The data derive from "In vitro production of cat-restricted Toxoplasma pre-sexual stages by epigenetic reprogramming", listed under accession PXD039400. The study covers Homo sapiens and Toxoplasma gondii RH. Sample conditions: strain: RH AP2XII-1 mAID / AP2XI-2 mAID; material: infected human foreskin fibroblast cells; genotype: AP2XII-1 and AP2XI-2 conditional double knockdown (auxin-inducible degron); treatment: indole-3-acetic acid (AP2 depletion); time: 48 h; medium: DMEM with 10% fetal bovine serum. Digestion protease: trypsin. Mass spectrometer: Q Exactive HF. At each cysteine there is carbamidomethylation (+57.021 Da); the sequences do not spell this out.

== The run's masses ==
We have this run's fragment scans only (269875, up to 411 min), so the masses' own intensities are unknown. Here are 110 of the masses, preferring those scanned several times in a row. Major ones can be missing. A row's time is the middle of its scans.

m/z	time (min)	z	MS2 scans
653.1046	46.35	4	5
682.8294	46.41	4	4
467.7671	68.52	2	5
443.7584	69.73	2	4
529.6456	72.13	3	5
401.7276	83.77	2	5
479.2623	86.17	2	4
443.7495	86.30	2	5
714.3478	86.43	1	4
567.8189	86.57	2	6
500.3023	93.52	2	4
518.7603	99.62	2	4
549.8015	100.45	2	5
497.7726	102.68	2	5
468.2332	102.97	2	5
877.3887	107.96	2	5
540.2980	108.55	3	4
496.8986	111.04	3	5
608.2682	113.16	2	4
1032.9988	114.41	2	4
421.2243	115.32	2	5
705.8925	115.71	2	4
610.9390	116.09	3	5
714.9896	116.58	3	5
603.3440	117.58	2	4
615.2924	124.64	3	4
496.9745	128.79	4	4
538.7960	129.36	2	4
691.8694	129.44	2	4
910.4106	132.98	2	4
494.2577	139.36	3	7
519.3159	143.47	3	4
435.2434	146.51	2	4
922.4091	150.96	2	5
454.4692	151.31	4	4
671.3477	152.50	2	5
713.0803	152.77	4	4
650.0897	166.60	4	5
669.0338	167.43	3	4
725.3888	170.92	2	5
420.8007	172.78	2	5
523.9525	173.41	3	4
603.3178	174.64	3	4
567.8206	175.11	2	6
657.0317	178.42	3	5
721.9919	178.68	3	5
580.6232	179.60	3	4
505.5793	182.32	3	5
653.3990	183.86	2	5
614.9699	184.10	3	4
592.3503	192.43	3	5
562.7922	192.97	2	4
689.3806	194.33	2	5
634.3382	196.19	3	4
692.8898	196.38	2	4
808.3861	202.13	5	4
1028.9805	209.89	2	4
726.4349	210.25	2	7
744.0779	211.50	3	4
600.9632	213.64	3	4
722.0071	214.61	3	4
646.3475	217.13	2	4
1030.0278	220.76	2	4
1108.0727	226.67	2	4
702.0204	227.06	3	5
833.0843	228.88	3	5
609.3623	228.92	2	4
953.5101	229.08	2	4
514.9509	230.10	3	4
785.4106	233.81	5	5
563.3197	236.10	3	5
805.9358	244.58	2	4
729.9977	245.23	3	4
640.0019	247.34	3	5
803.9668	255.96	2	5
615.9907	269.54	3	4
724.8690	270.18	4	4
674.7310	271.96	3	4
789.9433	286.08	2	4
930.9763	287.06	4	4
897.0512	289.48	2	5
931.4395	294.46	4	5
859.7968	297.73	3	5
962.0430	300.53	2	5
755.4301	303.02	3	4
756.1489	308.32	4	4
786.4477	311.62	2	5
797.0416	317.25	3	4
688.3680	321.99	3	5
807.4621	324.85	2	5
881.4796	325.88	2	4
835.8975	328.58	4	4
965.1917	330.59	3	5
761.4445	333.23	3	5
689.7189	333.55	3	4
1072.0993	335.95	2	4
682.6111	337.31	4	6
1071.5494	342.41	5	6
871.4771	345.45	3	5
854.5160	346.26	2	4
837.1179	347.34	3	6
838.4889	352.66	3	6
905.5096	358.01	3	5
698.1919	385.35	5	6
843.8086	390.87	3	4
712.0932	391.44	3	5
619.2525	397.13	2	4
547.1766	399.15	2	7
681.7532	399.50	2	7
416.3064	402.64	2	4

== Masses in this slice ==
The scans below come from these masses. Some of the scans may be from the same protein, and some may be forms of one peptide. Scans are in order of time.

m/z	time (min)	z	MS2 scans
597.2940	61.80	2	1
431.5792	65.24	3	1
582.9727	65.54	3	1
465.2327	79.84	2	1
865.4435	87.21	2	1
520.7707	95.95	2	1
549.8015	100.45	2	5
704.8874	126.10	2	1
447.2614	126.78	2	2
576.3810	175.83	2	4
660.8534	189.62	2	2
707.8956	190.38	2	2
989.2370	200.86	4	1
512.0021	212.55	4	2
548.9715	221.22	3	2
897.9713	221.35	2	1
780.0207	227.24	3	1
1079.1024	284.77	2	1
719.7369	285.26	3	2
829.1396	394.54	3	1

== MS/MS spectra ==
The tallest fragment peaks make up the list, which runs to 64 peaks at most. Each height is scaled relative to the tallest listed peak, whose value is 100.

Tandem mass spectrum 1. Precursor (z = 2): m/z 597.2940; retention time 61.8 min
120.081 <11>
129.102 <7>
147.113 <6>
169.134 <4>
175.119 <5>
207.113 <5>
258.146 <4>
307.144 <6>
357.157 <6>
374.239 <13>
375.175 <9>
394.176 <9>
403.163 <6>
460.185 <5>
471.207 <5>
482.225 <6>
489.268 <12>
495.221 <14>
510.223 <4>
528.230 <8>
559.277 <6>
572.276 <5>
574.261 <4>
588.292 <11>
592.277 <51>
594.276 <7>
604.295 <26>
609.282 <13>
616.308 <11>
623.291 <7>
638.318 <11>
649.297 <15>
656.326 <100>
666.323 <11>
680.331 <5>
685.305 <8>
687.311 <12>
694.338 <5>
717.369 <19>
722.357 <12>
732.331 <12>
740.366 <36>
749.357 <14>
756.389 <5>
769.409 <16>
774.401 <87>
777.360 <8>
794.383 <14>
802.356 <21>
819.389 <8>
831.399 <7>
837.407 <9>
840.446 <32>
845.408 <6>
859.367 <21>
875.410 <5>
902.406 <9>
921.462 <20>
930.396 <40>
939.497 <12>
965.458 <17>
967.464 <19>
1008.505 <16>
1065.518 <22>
Possible peptides: {"QGSFGLDDGAVK": "99%"}
Source protein: fructose-bisphosphatase (BN1205_043910, B6KIC4, Toxoplasma gondii)
Fragment matches: 120.081 (imm. F); 129.102 (y1-H2O+); 147.113 (y1+); 374.239 (y4+); 403.163 (b4-NH3+); 460.185 (b5-NH3+); 489.268 (y5+); 572.276 (b6-H2O+); 588.292 (precursor-H2O++); 604.295 (y6+); 687.311 (b7-H2O+); 717.369 (y7+); 756.389 (y8-H2O+); 774.401 (y8+); 859.367 (b9-H2O+); 921.462 (y9+); 930.396 (b10-H2O+); 1008.505 (y10+); 1065.518 (y11+)

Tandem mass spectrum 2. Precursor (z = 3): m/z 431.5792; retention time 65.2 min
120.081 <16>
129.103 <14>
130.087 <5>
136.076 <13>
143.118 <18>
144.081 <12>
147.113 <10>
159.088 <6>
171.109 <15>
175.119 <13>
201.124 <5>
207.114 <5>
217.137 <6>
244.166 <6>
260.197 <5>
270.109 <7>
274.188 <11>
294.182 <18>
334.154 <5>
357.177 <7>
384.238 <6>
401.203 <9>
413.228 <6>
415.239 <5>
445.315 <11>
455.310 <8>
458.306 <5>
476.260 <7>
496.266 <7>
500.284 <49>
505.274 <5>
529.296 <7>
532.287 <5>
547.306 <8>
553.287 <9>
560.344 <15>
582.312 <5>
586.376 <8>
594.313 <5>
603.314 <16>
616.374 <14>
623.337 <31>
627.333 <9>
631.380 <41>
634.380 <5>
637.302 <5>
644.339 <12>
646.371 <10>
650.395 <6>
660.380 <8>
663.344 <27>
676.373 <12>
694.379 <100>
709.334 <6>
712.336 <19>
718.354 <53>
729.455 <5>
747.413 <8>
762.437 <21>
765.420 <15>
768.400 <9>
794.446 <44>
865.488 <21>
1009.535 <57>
Possible peptides: {"LGLGSAYADGLKK": "99%"}
Source protein: Dolichol-phosphate mannosyltransferase subunit 1 (TGVEG_277970, A0A125YYD7, Toxoplasma gondii)
Fragment matches: 129.103 (y1-H2O+); 130.087 (y1-NH3+); 136.076 (imm. Y); 143.118 (a2+); 147.113 (y1+); 357.177 (internal ADGL); 445.315 (y4+); 496.266 (y10-H2O++); 505.274 (y10++); 560.344 (y5+); 631.380 (y6+); 644.339 (b7-H2O+); 794.446 (y7+); 865.488 (y8+); 1009.535 (y10+)

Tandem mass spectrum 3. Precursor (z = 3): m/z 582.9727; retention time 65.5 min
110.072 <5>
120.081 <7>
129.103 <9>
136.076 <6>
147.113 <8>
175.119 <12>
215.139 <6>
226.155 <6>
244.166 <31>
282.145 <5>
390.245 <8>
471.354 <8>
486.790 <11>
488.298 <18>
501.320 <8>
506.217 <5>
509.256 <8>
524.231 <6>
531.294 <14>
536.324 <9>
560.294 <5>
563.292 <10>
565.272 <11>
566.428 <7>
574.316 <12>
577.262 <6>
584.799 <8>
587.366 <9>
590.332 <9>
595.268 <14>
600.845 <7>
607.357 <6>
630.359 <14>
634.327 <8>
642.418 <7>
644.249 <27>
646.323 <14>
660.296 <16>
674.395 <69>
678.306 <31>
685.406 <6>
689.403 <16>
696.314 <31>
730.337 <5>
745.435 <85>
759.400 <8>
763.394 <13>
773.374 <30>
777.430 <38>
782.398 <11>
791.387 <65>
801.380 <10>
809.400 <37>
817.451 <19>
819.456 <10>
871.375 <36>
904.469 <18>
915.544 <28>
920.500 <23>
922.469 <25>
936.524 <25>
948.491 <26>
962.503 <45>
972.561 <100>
Possible peptides: {"QTTSEDIGGLASVANKR": "99%"}
Source protein: fructose-bisphosphatase (BN1205_043910, B6KIC4, Toxoplasma gondii)
Fragment matches: 175.119 (y1+); 486.790 (y10++); 488.298 (y4+); 587.366 (y5+); 600.845 (y12++); 644.249 (b6-H2O+); 674.395 (y6+); 745.435 (y7+); 759.400 (y15++); 871.375 (b9-H2O+); 915.544 (y9+); 972.561 (y10+)

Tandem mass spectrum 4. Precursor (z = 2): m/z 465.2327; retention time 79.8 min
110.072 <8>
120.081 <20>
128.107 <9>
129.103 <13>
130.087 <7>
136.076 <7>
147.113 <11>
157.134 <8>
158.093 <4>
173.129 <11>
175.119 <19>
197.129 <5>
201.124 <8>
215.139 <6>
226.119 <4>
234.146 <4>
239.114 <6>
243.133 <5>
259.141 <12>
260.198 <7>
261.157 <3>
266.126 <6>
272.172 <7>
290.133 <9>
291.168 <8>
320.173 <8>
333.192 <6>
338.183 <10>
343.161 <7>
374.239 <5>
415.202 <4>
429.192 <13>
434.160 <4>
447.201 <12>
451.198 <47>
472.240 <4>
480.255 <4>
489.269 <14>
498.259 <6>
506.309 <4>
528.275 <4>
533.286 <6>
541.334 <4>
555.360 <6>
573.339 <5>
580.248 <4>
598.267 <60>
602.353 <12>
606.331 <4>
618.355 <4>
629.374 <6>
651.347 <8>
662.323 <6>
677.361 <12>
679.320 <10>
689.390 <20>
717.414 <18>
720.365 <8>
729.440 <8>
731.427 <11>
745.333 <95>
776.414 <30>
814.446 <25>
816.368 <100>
Possible peptides: {"IAFFCGSK": "99%"}
Source protein: fructose-bisphosphatase (BN1205_043910, B6KIC4, Toxoplasma gondii)
Fragment matches: 120.081 (imm. F); 129.103 (y1-H2O+); 130.087 (y1-NH3+); 147.113 (y1+); 157.134 (a2+); 234.146 (y2+); 291.168 (y3+); 451.198 (y4+); 598.267 (y5+); 745.333 (y6+); 816.368 (y7+)

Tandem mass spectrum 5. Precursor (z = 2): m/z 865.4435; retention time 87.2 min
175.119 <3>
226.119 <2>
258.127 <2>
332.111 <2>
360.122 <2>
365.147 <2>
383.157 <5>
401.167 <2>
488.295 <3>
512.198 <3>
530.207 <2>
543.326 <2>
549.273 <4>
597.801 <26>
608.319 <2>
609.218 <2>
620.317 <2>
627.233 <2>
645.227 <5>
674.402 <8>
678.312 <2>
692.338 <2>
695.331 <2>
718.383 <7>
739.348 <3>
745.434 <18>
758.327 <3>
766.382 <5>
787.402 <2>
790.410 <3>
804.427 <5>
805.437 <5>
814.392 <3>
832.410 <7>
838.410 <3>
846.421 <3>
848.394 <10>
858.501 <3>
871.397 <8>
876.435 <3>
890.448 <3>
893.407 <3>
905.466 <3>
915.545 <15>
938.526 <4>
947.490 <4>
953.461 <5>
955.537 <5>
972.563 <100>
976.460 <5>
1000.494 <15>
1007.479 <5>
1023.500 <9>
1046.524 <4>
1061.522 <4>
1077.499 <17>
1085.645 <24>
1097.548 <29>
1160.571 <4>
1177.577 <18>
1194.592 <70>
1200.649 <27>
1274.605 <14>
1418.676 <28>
Against scan 3, the neutral mass is about 17.02 Da lighter. The peaks in common include that scan's y1+, y4+, y6+, y7+, y9+ and y10+.
Possible peptides: {"[Gln->pyro-Glu]-QTTSEDIGGLASVANKR": "99%"}
Source protein: fructose-bisphosphatase (BN1205_043910, B6KIC4, Toxoplasma gondii)
Fragment matches: 175.119 (y1+); 332.111 (internal SED); 383.157 (b4-H2O+); 401.167 (b4+); 488.295 (y4+); 512.198 (b5-H2O+); 530.207 (b5+); 543.326 (y11++); 627.233 (b6-H2O+); 645.227 (b6+); 674.402 (y6+); 745.434 (y7+); 758.327 (b7+); 858.501 (y8+); 915.545 (y9+); 955.537 (y10-NH3+); 972.563 (y10+); 1085.645 (y11+); 1200.649 (y12+)

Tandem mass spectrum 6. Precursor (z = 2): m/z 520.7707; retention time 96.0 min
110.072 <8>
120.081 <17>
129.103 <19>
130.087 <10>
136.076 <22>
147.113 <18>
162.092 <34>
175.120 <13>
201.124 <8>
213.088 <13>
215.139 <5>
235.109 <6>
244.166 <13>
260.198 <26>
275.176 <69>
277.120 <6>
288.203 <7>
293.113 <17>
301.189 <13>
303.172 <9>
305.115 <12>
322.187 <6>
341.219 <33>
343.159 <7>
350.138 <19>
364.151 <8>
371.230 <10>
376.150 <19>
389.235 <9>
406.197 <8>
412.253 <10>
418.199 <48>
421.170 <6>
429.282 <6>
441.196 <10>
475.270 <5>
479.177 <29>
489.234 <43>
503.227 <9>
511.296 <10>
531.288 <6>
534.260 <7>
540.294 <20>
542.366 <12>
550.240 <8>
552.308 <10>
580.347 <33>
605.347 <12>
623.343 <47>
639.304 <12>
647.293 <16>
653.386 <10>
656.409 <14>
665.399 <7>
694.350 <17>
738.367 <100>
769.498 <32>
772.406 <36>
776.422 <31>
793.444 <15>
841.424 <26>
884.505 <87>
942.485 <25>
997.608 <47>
Possible peptides: unassigned

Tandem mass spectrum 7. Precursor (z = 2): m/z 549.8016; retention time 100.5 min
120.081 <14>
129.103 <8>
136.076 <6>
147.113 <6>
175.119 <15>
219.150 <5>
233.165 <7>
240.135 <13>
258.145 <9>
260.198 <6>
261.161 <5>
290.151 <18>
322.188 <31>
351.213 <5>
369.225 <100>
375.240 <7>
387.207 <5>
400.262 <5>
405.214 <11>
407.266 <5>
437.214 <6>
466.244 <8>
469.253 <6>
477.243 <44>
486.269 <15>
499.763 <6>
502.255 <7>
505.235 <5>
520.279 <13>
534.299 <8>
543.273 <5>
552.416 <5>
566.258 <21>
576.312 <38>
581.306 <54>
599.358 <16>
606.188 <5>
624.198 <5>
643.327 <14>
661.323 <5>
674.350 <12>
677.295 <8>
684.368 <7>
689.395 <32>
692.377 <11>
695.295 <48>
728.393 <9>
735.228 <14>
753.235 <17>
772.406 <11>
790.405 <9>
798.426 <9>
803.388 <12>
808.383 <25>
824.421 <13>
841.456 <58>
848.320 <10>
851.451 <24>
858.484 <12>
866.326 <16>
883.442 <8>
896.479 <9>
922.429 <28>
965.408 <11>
Possible peptides: {"GSIFIPDPPR": "99%"}
Source protein: fructose-bisphosphatase (BN1205_043910, B6KIC4, Toxoplasma gondii)
Fragment matches: 120.081 (imm. F); 175.119 (y1+); 240.135 (b3-H2O+); 258.145 (b3+); 351.213 (y3-H2O+); 369.225 (y3+); 387.207 (b4-H2O+); 405.214 (b4+); 466.244 (y4-H2O+); 581.306 (y5+); 841.456 (y7+)

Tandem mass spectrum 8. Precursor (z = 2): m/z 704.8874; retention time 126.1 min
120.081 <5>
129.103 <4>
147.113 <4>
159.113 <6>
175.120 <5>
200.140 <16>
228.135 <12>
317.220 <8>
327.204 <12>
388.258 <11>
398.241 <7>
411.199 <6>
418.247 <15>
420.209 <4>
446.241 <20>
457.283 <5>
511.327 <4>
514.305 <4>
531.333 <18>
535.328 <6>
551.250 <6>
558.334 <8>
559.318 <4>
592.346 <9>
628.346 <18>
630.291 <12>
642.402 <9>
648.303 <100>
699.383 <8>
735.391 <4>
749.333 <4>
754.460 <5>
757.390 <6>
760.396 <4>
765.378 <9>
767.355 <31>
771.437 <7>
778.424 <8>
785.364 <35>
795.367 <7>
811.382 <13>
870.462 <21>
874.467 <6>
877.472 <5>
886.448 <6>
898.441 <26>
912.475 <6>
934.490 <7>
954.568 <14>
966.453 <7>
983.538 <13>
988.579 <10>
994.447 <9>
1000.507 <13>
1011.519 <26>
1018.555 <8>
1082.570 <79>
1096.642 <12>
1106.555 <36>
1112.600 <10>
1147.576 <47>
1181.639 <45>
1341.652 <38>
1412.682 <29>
Possible peptides: {"NLVALIHPMDGTK": "99%"}
Source protein: fructose-bisphosphatase (BN1205_043910, B6KIC4, Toxoplasma gondii)
Fragment matches: 129.103 (y1-H2O+); 147.113 (y1+); 200.140 (a2+); 228.135 (b2+); 327.204 (b3+); 398.241 (b4+); 420.209 (y4+); 511.327 (b5+); 551.250 (y5+); 630.291 (y6-H2O+); 648.303 (y6+); 767.355 (y7-H2O+); 785.364 (y7+); 898.441 (y8+); 1082.570 (y10+); 1181.639 (y11+)

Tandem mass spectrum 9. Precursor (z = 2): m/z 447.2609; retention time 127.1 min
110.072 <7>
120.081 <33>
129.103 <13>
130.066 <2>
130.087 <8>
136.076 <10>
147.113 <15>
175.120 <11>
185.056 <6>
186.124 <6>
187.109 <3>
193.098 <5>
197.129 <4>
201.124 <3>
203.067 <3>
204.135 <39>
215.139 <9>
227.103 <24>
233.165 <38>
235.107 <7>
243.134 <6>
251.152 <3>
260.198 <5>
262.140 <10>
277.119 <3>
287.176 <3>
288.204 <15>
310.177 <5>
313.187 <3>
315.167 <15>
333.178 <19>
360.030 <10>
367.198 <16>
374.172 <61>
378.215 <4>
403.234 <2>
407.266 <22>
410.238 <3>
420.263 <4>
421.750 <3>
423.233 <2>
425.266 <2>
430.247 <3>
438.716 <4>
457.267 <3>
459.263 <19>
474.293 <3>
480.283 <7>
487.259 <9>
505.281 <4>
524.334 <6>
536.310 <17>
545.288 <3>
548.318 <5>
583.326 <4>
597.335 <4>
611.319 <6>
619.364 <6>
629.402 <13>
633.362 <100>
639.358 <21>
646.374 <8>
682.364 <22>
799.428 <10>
Possible peptides: {"FIPEFIK": "99%"}
Source protein: Dolichol-phosphate mannosyltransferase subunit 1 (TGVEG_277970, A0A125YYD7, Toxoplasma gondii)
Fragment matches: 120.081 (imm. F); 129.103 (y1-H2O+); 130.087 (y1-NH3+); 147.113 (y1+); 233.165 (a2+); 260.198 (y2+); 374.172 (internal PEF); 407.266 (y3+); 459.263 (a4+); 487.259 (b4+); 536.310 (y4+); 633.362 (y5+)

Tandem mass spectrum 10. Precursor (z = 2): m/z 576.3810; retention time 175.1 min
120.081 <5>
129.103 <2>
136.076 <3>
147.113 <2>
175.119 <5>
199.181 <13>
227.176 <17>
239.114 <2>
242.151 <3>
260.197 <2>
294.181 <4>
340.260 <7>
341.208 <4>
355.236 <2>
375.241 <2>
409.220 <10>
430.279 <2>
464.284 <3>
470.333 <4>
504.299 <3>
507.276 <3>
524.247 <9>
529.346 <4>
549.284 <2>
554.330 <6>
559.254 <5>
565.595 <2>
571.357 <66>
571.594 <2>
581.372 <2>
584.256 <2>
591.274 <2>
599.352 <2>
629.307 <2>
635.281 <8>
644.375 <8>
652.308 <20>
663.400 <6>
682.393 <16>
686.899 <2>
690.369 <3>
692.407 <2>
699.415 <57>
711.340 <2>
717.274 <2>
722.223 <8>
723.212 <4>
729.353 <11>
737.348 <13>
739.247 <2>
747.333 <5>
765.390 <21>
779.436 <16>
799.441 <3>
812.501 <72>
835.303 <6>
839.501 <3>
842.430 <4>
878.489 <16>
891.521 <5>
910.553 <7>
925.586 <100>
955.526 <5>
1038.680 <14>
Possible peptides: {"ILLIQPVSLR": "99%"}
Source protein: fructose-bisphosphatase (BN1205_043910, B6KIC4, Toxoplasma gondii)
Fragment matches: 175.119 (y1+); 199.181 (a2+); 227.176 (b2+); 242.151 (internal IQ); 340.260 (b3+); 341.208 (y6-H2O++); 355.236 (internal LIQ); 554.330 (y5-NH3+); 571.357 (y5+); 682.393 (y6-NH3+); 699.415 (y6+); 812.501 (y7+); 925.586 (y8+)

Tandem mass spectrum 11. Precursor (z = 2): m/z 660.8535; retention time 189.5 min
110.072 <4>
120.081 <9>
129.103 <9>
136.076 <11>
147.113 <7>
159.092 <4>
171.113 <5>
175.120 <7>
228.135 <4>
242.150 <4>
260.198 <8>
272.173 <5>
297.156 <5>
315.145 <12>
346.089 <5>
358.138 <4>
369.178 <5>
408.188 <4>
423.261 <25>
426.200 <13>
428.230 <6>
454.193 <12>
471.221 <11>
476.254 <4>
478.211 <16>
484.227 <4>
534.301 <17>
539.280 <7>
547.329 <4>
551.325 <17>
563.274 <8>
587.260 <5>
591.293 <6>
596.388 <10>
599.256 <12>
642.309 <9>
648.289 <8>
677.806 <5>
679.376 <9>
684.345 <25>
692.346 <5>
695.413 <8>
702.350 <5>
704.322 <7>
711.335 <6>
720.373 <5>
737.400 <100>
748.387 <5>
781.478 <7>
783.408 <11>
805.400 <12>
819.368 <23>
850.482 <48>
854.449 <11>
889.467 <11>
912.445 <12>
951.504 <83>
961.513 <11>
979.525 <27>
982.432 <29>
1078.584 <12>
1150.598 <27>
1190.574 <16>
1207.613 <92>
Possible peptides: {"LGGNEIWQYLK": "99%"}
Source protein: Dolichol-phosphate mannosyltransferase subunit 1 (TGVEG_277970, A0A125YYD7, Toxoplasma gondii)
Fragment matches: 129.103 (y1-H2O+); 136.076 (imm. Y); 147.113 (y1+); 159.092 (imm. W); 171.113 (b2+); 228.135 (b3+); 260.198 (y2+); 315.145 (internal WQ); 358.138 (internal GGNE); 423.261 (y3+); 428.230 (internal IWQ); 454.193 (b5-NH3+); 471.221 (b5+); 478.211 (internal WQY); 551.325 (y4+); 591.293 (internal IWQY); 720.373 (y5-NH3+); 737.400 (y5+); 850.482 (y6+); 961.513 (y7-H2O+); 979.525 (y7+); 1150.598 (y9+); 1207.613 (y10+)

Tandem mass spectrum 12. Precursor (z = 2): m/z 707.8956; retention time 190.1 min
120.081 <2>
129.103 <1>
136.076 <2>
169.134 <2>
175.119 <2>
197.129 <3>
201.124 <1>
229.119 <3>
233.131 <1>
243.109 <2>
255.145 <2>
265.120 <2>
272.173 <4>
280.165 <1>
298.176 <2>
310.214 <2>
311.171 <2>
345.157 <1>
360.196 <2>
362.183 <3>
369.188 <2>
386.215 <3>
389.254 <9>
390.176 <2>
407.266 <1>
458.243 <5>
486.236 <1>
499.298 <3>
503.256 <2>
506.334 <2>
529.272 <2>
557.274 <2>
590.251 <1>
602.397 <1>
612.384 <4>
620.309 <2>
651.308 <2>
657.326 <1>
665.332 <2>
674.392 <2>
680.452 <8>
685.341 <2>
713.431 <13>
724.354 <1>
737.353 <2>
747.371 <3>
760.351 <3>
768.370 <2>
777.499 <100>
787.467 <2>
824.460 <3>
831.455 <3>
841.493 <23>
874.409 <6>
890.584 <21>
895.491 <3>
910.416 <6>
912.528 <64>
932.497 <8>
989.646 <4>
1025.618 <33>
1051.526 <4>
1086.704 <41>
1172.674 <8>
Possible peptides: {"GANFLAQTLLNPR": "99%"}
Source protein: Dolichol-phosphate mannosyltransferase subunit 1 (TGVEG_277970, A0A125YYD7, Toxoplasma gondii)
Fragment matches: 120.081 (imm. F); 175.119 (y1+); 243.109 (b3+); 255.145 (y2-NH3+); 272.173 (y2+); 362.183 (a4+); 369.188 (y3-NH3+); 386.215 (y3+); 390.176 (b4+); 486.236 (b5-NH3+); 499.298 (y4+); 503.256 (b5+); 557.274 (b6-NH3+); 612.384 (y5+); 685.341 (b7-NH3+); 713.431 (y6+); 824.460 (y7-NH3+); 841.493 (y7+); 895.491 (y8-NH3+); 912.528 (y8+); 1025.618 (y9+); 1172.674 (y10+)

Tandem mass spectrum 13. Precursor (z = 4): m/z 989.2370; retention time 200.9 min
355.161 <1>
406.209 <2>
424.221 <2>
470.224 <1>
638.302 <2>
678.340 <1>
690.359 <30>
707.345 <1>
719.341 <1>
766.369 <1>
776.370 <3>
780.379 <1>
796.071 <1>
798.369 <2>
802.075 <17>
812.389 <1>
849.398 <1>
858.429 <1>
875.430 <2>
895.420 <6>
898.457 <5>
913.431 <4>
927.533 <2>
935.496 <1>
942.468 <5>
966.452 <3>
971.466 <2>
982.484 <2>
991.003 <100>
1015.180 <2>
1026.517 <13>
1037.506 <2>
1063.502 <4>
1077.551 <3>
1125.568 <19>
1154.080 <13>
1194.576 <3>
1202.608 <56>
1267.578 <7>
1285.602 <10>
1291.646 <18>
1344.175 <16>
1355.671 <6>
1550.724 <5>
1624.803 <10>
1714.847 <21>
Possible peptides: {"TEAPAPASSTPQEPWPGPTAPSPTSRPPWAVDPAFAER": "90%"}
Source protein: PDZ and LIM domain protein 7 (PDLIM7, Q9NR12, Homo sapiens)
Fragment matches: 355.161 (internal PQE); 424.221 (internal PAPAS); 470.224 (b5+); 678.340 (y12++); 690.359 (y6+); 707.345 (b8-H2O+); 802.075 (y23+++); 812.389 (b9+); 895.420 (b10-H2O+); 913.431 (b10+); 942.468 (y17++); 982.484 (y18-NH3++); 991.003 (y18++); 1026.517 (y19++); 1125.568 (y21++); 1154.080 (y22++); 1202.608 (y23++); 1267.578 (b13+); 1344.175 (y25++); 1355.671 (y12+); 1550.724 (b15+)

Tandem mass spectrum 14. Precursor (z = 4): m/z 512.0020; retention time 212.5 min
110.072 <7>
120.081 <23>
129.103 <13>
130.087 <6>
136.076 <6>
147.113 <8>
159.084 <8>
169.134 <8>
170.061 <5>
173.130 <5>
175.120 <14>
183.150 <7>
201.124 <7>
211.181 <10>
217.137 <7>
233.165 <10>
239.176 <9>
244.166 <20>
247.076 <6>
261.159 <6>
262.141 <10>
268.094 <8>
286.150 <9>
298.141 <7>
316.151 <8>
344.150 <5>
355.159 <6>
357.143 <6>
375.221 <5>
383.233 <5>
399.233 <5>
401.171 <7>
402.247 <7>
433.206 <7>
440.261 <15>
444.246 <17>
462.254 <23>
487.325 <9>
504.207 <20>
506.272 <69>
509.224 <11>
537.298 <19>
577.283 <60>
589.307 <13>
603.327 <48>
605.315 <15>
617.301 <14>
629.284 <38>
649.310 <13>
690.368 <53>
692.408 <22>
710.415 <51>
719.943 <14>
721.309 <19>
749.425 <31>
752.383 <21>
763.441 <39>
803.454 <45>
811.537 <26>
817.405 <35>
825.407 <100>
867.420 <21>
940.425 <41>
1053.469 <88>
Possible peptides: {"TTGDFIILMDADFSHHPK": "90%"}
Source protein: Dolichol-phosphate mannosyltransferase subunit 1 (TGVEG_277970, A0A125YYD7, Toxoplasma gondii)
Fragment matches: 110.072 (imm. H); 120.081 (imm. F); 129.103 (y1-H2O+); 130.087 (y1-NH3+); 147.113 (y1+); 244.166 (y2+); 357.143 (b4-H2O+); 433.206 (y11+++); 504.207 (b5-H2O+); 509.224 (internal FSHH); 605.315 (y5+); 617.301 (b6-H2O+); 649.310 (y11++); 752.383 (y6+); 867.420 (y7+); 1053.469 (y9+)
Probable co-eluting peptide: KQDKPIMQSIALLDSLDK (4+), giving 262.141 (y2+); 462.254 (y4+); 577.283 (y5+); 690.368 (y6+); 803.454 (y7+)

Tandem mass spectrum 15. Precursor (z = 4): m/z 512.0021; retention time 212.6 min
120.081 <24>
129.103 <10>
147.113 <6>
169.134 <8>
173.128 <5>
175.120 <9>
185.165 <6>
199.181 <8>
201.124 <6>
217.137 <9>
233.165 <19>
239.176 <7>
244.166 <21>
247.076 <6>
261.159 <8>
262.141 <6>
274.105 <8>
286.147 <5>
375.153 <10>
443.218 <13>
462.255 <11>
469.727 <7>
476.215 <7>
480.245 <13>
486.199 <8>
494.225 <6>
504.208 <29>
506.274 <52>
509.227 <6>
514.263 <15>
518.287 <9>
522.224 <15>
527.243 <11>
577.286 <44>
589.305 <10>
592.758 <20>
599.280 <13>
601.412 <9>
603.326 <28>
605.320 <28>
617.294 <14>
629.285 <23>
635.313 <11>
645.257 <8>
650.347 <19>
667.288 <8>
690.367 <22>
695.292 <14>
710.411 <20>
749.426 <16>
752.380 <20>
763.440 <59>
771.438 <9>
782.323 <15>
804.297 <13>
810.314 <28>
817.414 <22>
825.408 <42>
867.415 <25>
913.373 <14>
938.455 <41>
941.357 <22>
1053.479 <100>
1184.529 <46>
The same precursor as scan 14 and at about the same time. Recurring here: scan 14's y1+, y2+, y5+, y6+, y7+ and y9+.
Possible peptides: {"TTGDFIILMDADFSHHPK": "99%"}
Source protein: Dolichol-phosphate mannosyltransferase subunit 1 (TGVEG_277970, A0A125YYD7, Toxoplasma gondii)
Fragment matches: 120.081 (imm. F); 129.103 (y1-H2O+); 147.113 (y1+); 244.166 (y2+); 274.105 (internal TGD); 375.153 (b4+); 469.727 (y8++); 494.225 (a5+); 504.208 (b5-H2O+); 509.227 (internal FSHH); 518.287 (y4+); 522.224 (b5+); 527.243 (y9++); 592.758 (y10++); 605.320 (y5+); 617.294 (b6-H2O+); 635.313 (b6+); 752.380 (y6+); 867.415 (y7+); 938.455 (y8+); 1053.479 (y9+); 1184.529 (y10+)

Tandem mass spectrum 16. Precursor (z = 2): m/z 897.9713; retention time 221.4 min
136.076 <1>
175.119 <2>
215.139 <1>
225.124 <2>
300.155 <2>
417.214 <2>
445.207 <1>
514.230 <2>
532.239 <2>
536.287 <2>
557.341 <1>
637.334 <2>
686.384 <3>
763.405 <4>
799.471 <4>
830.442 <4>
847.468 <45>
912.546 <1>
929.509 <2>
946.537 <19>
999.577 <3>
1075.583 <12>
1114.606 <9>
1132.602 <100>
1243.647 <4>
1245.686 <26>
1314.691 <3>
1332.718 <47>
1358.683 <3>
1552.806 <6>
Possible peptides: {"ELGYSIGEVPITFVDR": "99%"}
Source protein: Dolichol-phosphate mannosyltransferase subunit 1 (TGVEG_277970, A0A125YYD7, Toxoplasma gondii)
Fragment matches: 136.076 (imm. Y); 175.119 (y1+); 215.139 (a2+); 225.124 (b2-H2O+); 300.155 (b3+); 445.207 (b4-H2O+); 532.239 (b5-H2O+); 536.287 (y4+); 637.334 (y5+); 830.442 (y7-NH3+); 847.468 (y7+); 929.509 (y8-NH3+); 946.537 (y8+); 1075.583 (y9+); 1132.602 (y10+); 1245.686 (y11+); 1332.718 (y12+); 1552.806 (y14+)

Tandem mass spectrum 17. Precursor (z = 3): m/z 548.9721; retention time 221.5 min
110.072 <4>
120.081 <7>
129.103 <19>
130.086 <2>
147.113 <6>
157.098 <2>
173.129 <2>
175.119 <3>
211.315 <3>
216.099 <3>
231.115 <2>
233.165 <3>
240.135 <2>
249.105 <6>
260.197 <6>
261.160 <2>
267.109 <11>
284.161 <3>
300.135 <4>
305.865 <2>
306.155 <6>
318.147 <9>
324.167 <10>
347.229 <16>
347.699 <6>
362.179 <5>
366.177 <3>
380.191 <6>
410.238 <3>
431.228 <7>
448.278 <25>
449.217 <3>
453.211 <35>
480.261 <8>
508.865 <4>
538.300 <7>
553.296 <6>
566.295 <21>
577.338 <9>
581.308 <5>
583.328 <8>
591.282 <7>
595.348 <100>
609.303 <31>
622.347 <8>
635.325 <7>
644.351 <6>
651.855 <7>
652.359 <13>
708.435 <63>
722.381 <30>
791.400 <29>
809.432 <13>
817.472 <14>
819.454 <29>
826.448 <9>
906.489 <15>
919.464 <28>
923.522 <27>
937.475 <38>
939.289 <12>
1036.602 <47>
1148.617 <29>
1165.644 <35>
Possible peptides: {"GVSVHEISQIFTSIK": "99%"}
Source protein: fructose-bisphosphatase (BN1205_043910, B6KIC4, Toxoplasma gondii)
Fragment matches: 110.072 (imm. H); 120.081 (imm. F); 129.103 (a2+); 130.086 (y1-NH3+); 147.113 (y1+); 157.098 (b2+); 216.099 (internal SQ); 233.165 (internal IF-CO); 260.197 (y2+); 261.160 (internal IF); 267.109 (internal HE); 306.155 (internal SVH-H2O); 324.167 (internal SVH); 347.229 (y3+); 366.177 (internal VHE); 380.191 (internal HEI); 410.238 (y7-NH3++); 448.278 (y4+); 453.211 (internal SVHE); 480.261 (b5+); 577.338 (y5-H2O+); 581.308 (a6+); 583.328 (y10++); 591.282 (b6-H2O+); 595.348 (y5+); 609.303 (b6+); 651.855 (y11++); 708.435 (y6+); 722.381 (b7+); 791.400 (b8-H2O+); 819.454 (y7-NH3+); 906.489 (y8-NH3+); 919.464 (b9-H2O+); 923.522 (y8+); 937.475 (b9+); 1036.602 (y9+); 1148.617 (y10-NH3+); 1165.644 (y10+)

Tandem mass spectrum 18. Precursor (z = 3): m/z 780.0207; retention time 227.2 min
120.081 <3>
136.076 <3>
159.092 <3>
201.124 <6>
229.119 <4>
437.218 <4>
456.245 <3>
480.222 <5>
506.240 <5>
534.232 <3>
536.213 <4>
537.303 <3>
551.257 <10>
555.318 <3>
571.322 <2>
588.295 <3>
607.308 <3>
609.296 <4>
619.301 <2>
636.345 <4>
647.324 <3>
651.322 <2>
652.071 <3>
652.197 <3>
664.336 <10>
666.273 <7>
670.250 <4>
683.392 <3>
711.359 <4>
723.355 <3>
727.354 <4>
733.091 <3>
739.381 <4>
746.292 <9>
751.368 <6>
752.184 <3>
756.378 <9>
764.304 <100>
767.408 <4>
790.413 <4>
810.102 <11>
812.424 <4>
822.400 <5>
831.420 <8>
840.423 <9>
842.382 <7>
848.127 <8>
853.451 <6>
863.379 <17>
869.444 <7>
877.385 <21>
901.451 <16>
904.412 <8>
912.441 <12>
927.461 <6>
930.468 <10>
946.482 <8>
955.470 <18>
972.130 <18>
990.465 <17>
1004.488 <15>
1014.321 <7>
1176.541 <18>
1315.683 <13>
Possible peptides: {"EVVAGVATMMEDEIVPMDNCK": "90%"}
Source protein: fructose-bisphosphatase (BN1205_043910, B6KIC4, Toxoplasma gondii)
Fragment matches: 201.124 (a2+); 229.119 (b2+); 456.245 (b5+); 480.222 (y8-NH3++); 536.213 (y4+); 537.303 (b6-H2O+); 555.318 (b6+); 746.292 (y6-H2O+); 764.304 (y6+); 840.423 (b9-H2O+); 863.379 (y7+)
Probable co-eluting peptide: ASILWLIGENCER (2+), giving 571.322 (b5+); 877.385 (y7+); 990.465 (y8+); 1176.541 (y9+)

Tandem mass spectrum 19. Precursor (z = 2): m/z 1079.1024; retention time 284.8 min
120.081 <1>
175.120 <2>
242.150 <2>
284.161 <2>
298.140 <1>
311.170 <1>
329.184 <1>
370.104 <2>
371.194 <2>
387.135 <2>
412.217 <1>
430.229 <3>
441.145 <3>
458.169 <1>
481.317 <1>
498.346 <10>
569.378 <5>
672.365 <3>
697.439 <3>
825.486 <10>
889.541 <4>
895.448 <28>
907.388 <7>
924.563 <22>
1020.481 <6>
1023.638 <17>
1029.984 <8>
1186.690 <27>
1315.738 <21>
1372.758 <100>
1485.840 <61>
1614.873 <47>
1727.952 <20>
Possible peptides: {"TSIQLELGEYVVQQAPLLR": "99%"}
Source protein: fructose-bisphosphatase (BN1205_043910, B6KIC4, Toxoplasma gondii)
Fragment matches: 175.120 (y1+); 242.150 (internal IQ); 284.161 (b3-H2O+); 311.170 (internal SIQ-H2O); 329.184 (internal SIQ); 371.194 (internal QLE); 412.217 (b4-H2O+); 430.229 (b4+); 481.317 (y4-NH3+); 498.346 (y4+); 569.378 (y5+); 672.365 (b6+); 697.439 (y6+); 825.486 (y7+); 924.563 (y8+); 1023.638 (y9+); 1186.690 (y10+); 1315.738 (y11+); 1372.758 (y12+); 1485.840 (y13+); 1614.873 (y14+); 1727.952 (y15+)

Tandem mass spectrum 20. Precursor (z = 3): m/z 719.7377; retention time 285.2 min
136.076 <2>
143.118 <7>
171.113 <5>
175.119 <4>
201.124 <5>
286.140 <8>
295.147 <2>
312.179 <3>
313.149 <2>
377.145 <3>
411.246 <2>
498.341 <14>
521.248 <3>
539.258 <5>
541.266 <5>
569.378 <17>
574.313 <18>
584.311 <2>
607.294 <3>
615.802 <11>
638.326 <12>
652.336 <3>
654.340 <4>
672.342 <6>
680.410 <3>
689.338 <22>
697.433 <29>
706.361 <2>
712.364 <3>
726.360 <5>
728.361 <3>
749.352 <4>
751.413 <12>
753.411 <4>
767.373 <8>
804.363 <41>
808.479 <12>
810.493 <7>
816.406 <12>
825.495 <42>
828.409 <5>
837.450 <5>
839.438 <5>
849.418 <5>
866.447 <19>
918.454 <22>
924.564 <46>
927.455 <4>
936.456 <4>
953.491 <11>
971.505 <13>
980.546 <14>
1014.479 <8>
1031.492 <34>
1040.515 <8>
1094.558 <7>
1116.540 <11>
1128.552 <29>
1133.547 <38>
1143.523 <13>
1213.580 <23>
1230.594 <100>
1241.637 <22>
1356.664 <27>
Same neutral mass as scan 19, at another charge and at about the same time. Shared peaks include that scan's y1+, y4+, y5+, y6+, y7+ and y8+.
Possible peptides: {"TSIQLELGEYVVQQAPLLR": "90%"}
Source protein: fructose-bisphosphatase (BN1205_043910, B6KIC4, Toxoplasma gondii)
Fragment matches: 136.076 (imm. Y); 175.119 (y1+); 498.341 (y4+); 569.378 (y5+); 654.340 (b6-H2O+); 680.410 (y6-NH3+); 697.433 (y6+); 825.495 (y7+); 924.564 (y8+); 953.491 (b9-H2O+); 971.505 (b9+)

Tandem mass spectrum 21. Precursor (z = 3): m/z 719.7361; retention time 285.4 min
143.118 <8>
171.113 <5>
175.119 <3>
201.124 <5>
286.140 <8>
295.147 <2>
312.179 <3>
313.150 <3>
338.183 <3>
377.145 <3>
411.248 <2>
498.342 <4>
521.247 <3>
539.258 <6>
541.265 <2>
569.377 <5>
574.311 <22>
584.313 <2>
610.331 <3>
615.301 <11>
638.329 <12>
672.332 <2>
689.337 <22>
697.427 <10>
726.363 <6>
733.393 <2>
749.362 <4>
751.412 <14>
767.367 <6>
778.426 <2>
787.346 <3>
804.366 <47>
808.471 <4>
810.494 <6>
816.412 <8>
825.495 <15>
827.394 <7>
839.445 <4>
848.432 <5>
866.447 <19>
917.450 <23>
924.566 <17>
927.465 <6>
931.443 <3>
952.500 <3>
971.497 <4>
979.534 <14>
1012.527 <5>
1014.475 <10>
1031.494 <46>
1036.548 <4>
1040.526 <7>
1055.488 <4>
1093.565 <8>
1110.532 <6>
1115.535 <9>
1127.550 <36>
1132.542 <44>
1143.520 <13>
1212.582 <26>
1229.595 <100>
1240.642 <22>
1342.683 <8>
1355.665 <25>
The same neutral mass as scan 19, at another charge. Shared peaks include that scan's y1+, y4+, y5+, y6+, y7+ and y8+.
Possible peptides: {"TSIQLELGEYVVQQAPLLR": "90%"}
Source protein: fructose-bisphosphatase (BN1205_043910, B6KIC4, Toxoplasma gondii)
Fragment matches: 175.119 (y1+); 498.342 (y4+); 569.377 (y5+); 697.427 (y6+); 808.471 (y7-NH3+); 825.495 (y7+); 924.566 (y8+); 971.497 (b9+)

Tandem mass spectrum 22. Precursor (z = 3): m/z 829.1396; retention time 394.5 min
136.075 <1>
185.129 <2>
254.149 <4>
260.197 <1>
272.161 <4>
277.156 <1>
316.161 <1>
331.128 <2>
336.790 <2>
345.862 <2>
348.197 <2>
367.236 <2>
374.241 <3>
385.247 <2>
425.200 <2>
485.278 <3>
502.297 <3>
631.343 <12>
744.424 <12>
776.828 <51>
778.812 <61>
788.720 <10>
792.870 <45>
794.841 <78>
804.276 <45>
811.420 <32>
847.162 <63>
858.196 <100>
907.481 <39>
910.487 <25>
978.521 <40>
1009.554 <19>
Possible peptides: not identified
Several fragments fit a peptide of similar m/z: LASLPPLSTVTDVVLAYIEQNLK (3+), giving 185.129 (b2+); 260.197 (y2+); 272.161 (b3+); 374.241 (y3+); 385.247 (b4+); 502.297 (y4+); 631.343 (y5+); 744.424 (y6+); 978.521 (y8+)

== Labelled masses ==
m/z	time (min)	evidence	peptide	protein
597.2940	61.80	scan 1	QGSFGLDDGAVK	fructose-bisphosphatase (B6KIC4)
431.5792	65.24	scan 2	LGLGSAYADGLKK	Dolichol-phosphate mannosyltransferase subunit 1 (A0A125YYD7)
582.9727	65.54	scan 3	QTTSEDIGGLASVANKR	fructose-bisphosphatase (B6KIC4)
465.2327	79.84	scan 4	IAFFCGSK	fructose-bisphosphatase (B6KIC4)
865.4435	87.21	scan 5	[Gln->pyro-Glu]-QTTSEDIGGLASVANKR	fructose-bisphosphatase (B6KIC4)
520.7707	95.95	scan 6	unassigned	-
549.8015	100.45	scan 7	GSIFIPDPPR	fructose-bisphosphatase (B6KIC4)
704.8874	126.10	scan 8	NLVALIHPMDGTK	fructose-bisphosphatase (B6KIC4)
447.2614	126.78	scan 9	FIPEFIK	Dolichol-phosphate mannosyltransferase subunit 1 (A0A125YYD7)
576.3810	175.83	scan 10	ILLIQPVSLR	fructose-bisphosphatase (B6KIC4)
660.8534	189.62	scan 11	LGGNEIWQYLK	Dolichol-phosphate mannosyltransferase subunit 1 (A0A125YYD7)
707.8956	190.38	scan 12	GANFLAQTLLNPR	Dolichol-phosphate mannosyltransferase subunit 1 (A0A125YYD7)
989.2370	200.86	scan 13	TEAPAPASSTPQEPWPGPTAPSPTSRPPWAVDPAFAER	PDLIM7
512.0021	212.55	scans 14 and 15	TTGDFIILMDADFSHHPK	Dolichol-phosphate mannosyltransferase subunit 1 (A0A125YYD7)
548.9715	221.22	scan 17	GVSVHEISQIFTSIK	fructose-bisphosphatase (B6KIC4)
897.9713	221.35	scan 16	ELGYSIGEVPITFVDR	Dolichol-phosphate mannosyltransferase subunit 1 (A0A125YYD7)
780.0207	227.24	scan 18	EVVAGVATMMEDEIVPMDNCK	fructose-bisphosphatase (B6KIC4)
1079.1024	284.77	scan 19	TSIQLELGEYVVQQAPLLR	fructose-bisphosphatase (B6KIC4)
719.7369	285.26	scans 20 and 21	TSIQLELGEYVVQQAPLLR	fructose-bisphosphatase (B6KIC4)
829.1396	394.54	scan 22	unassigned	-

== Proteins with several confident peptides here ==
- Scans 1, 3, 4, 5, 7, 8, 10, 17, 18, 19, 20 and 21: 9 peptides of fructose-bisphosphatase (BN1205_043910, B6KIC4, Toxoplasma gondii). These scans cover residues 16-25, 32-50, 53-67, 80-91, 93-109, 118-138, 141-153, 328-337 and 340-347 of its 388 residues.
- Scans 2, 9, 11, 12, 14, 15 and 16: 6 peptides of Dolichol-phosphate mannosyltransferase subunit 1 (TGVEG_277970, A0A125YYD7, Toxoplasma gondii). These scans cover residues 77-114, 148-160, 200-215 and 222-232 of its 241 residues.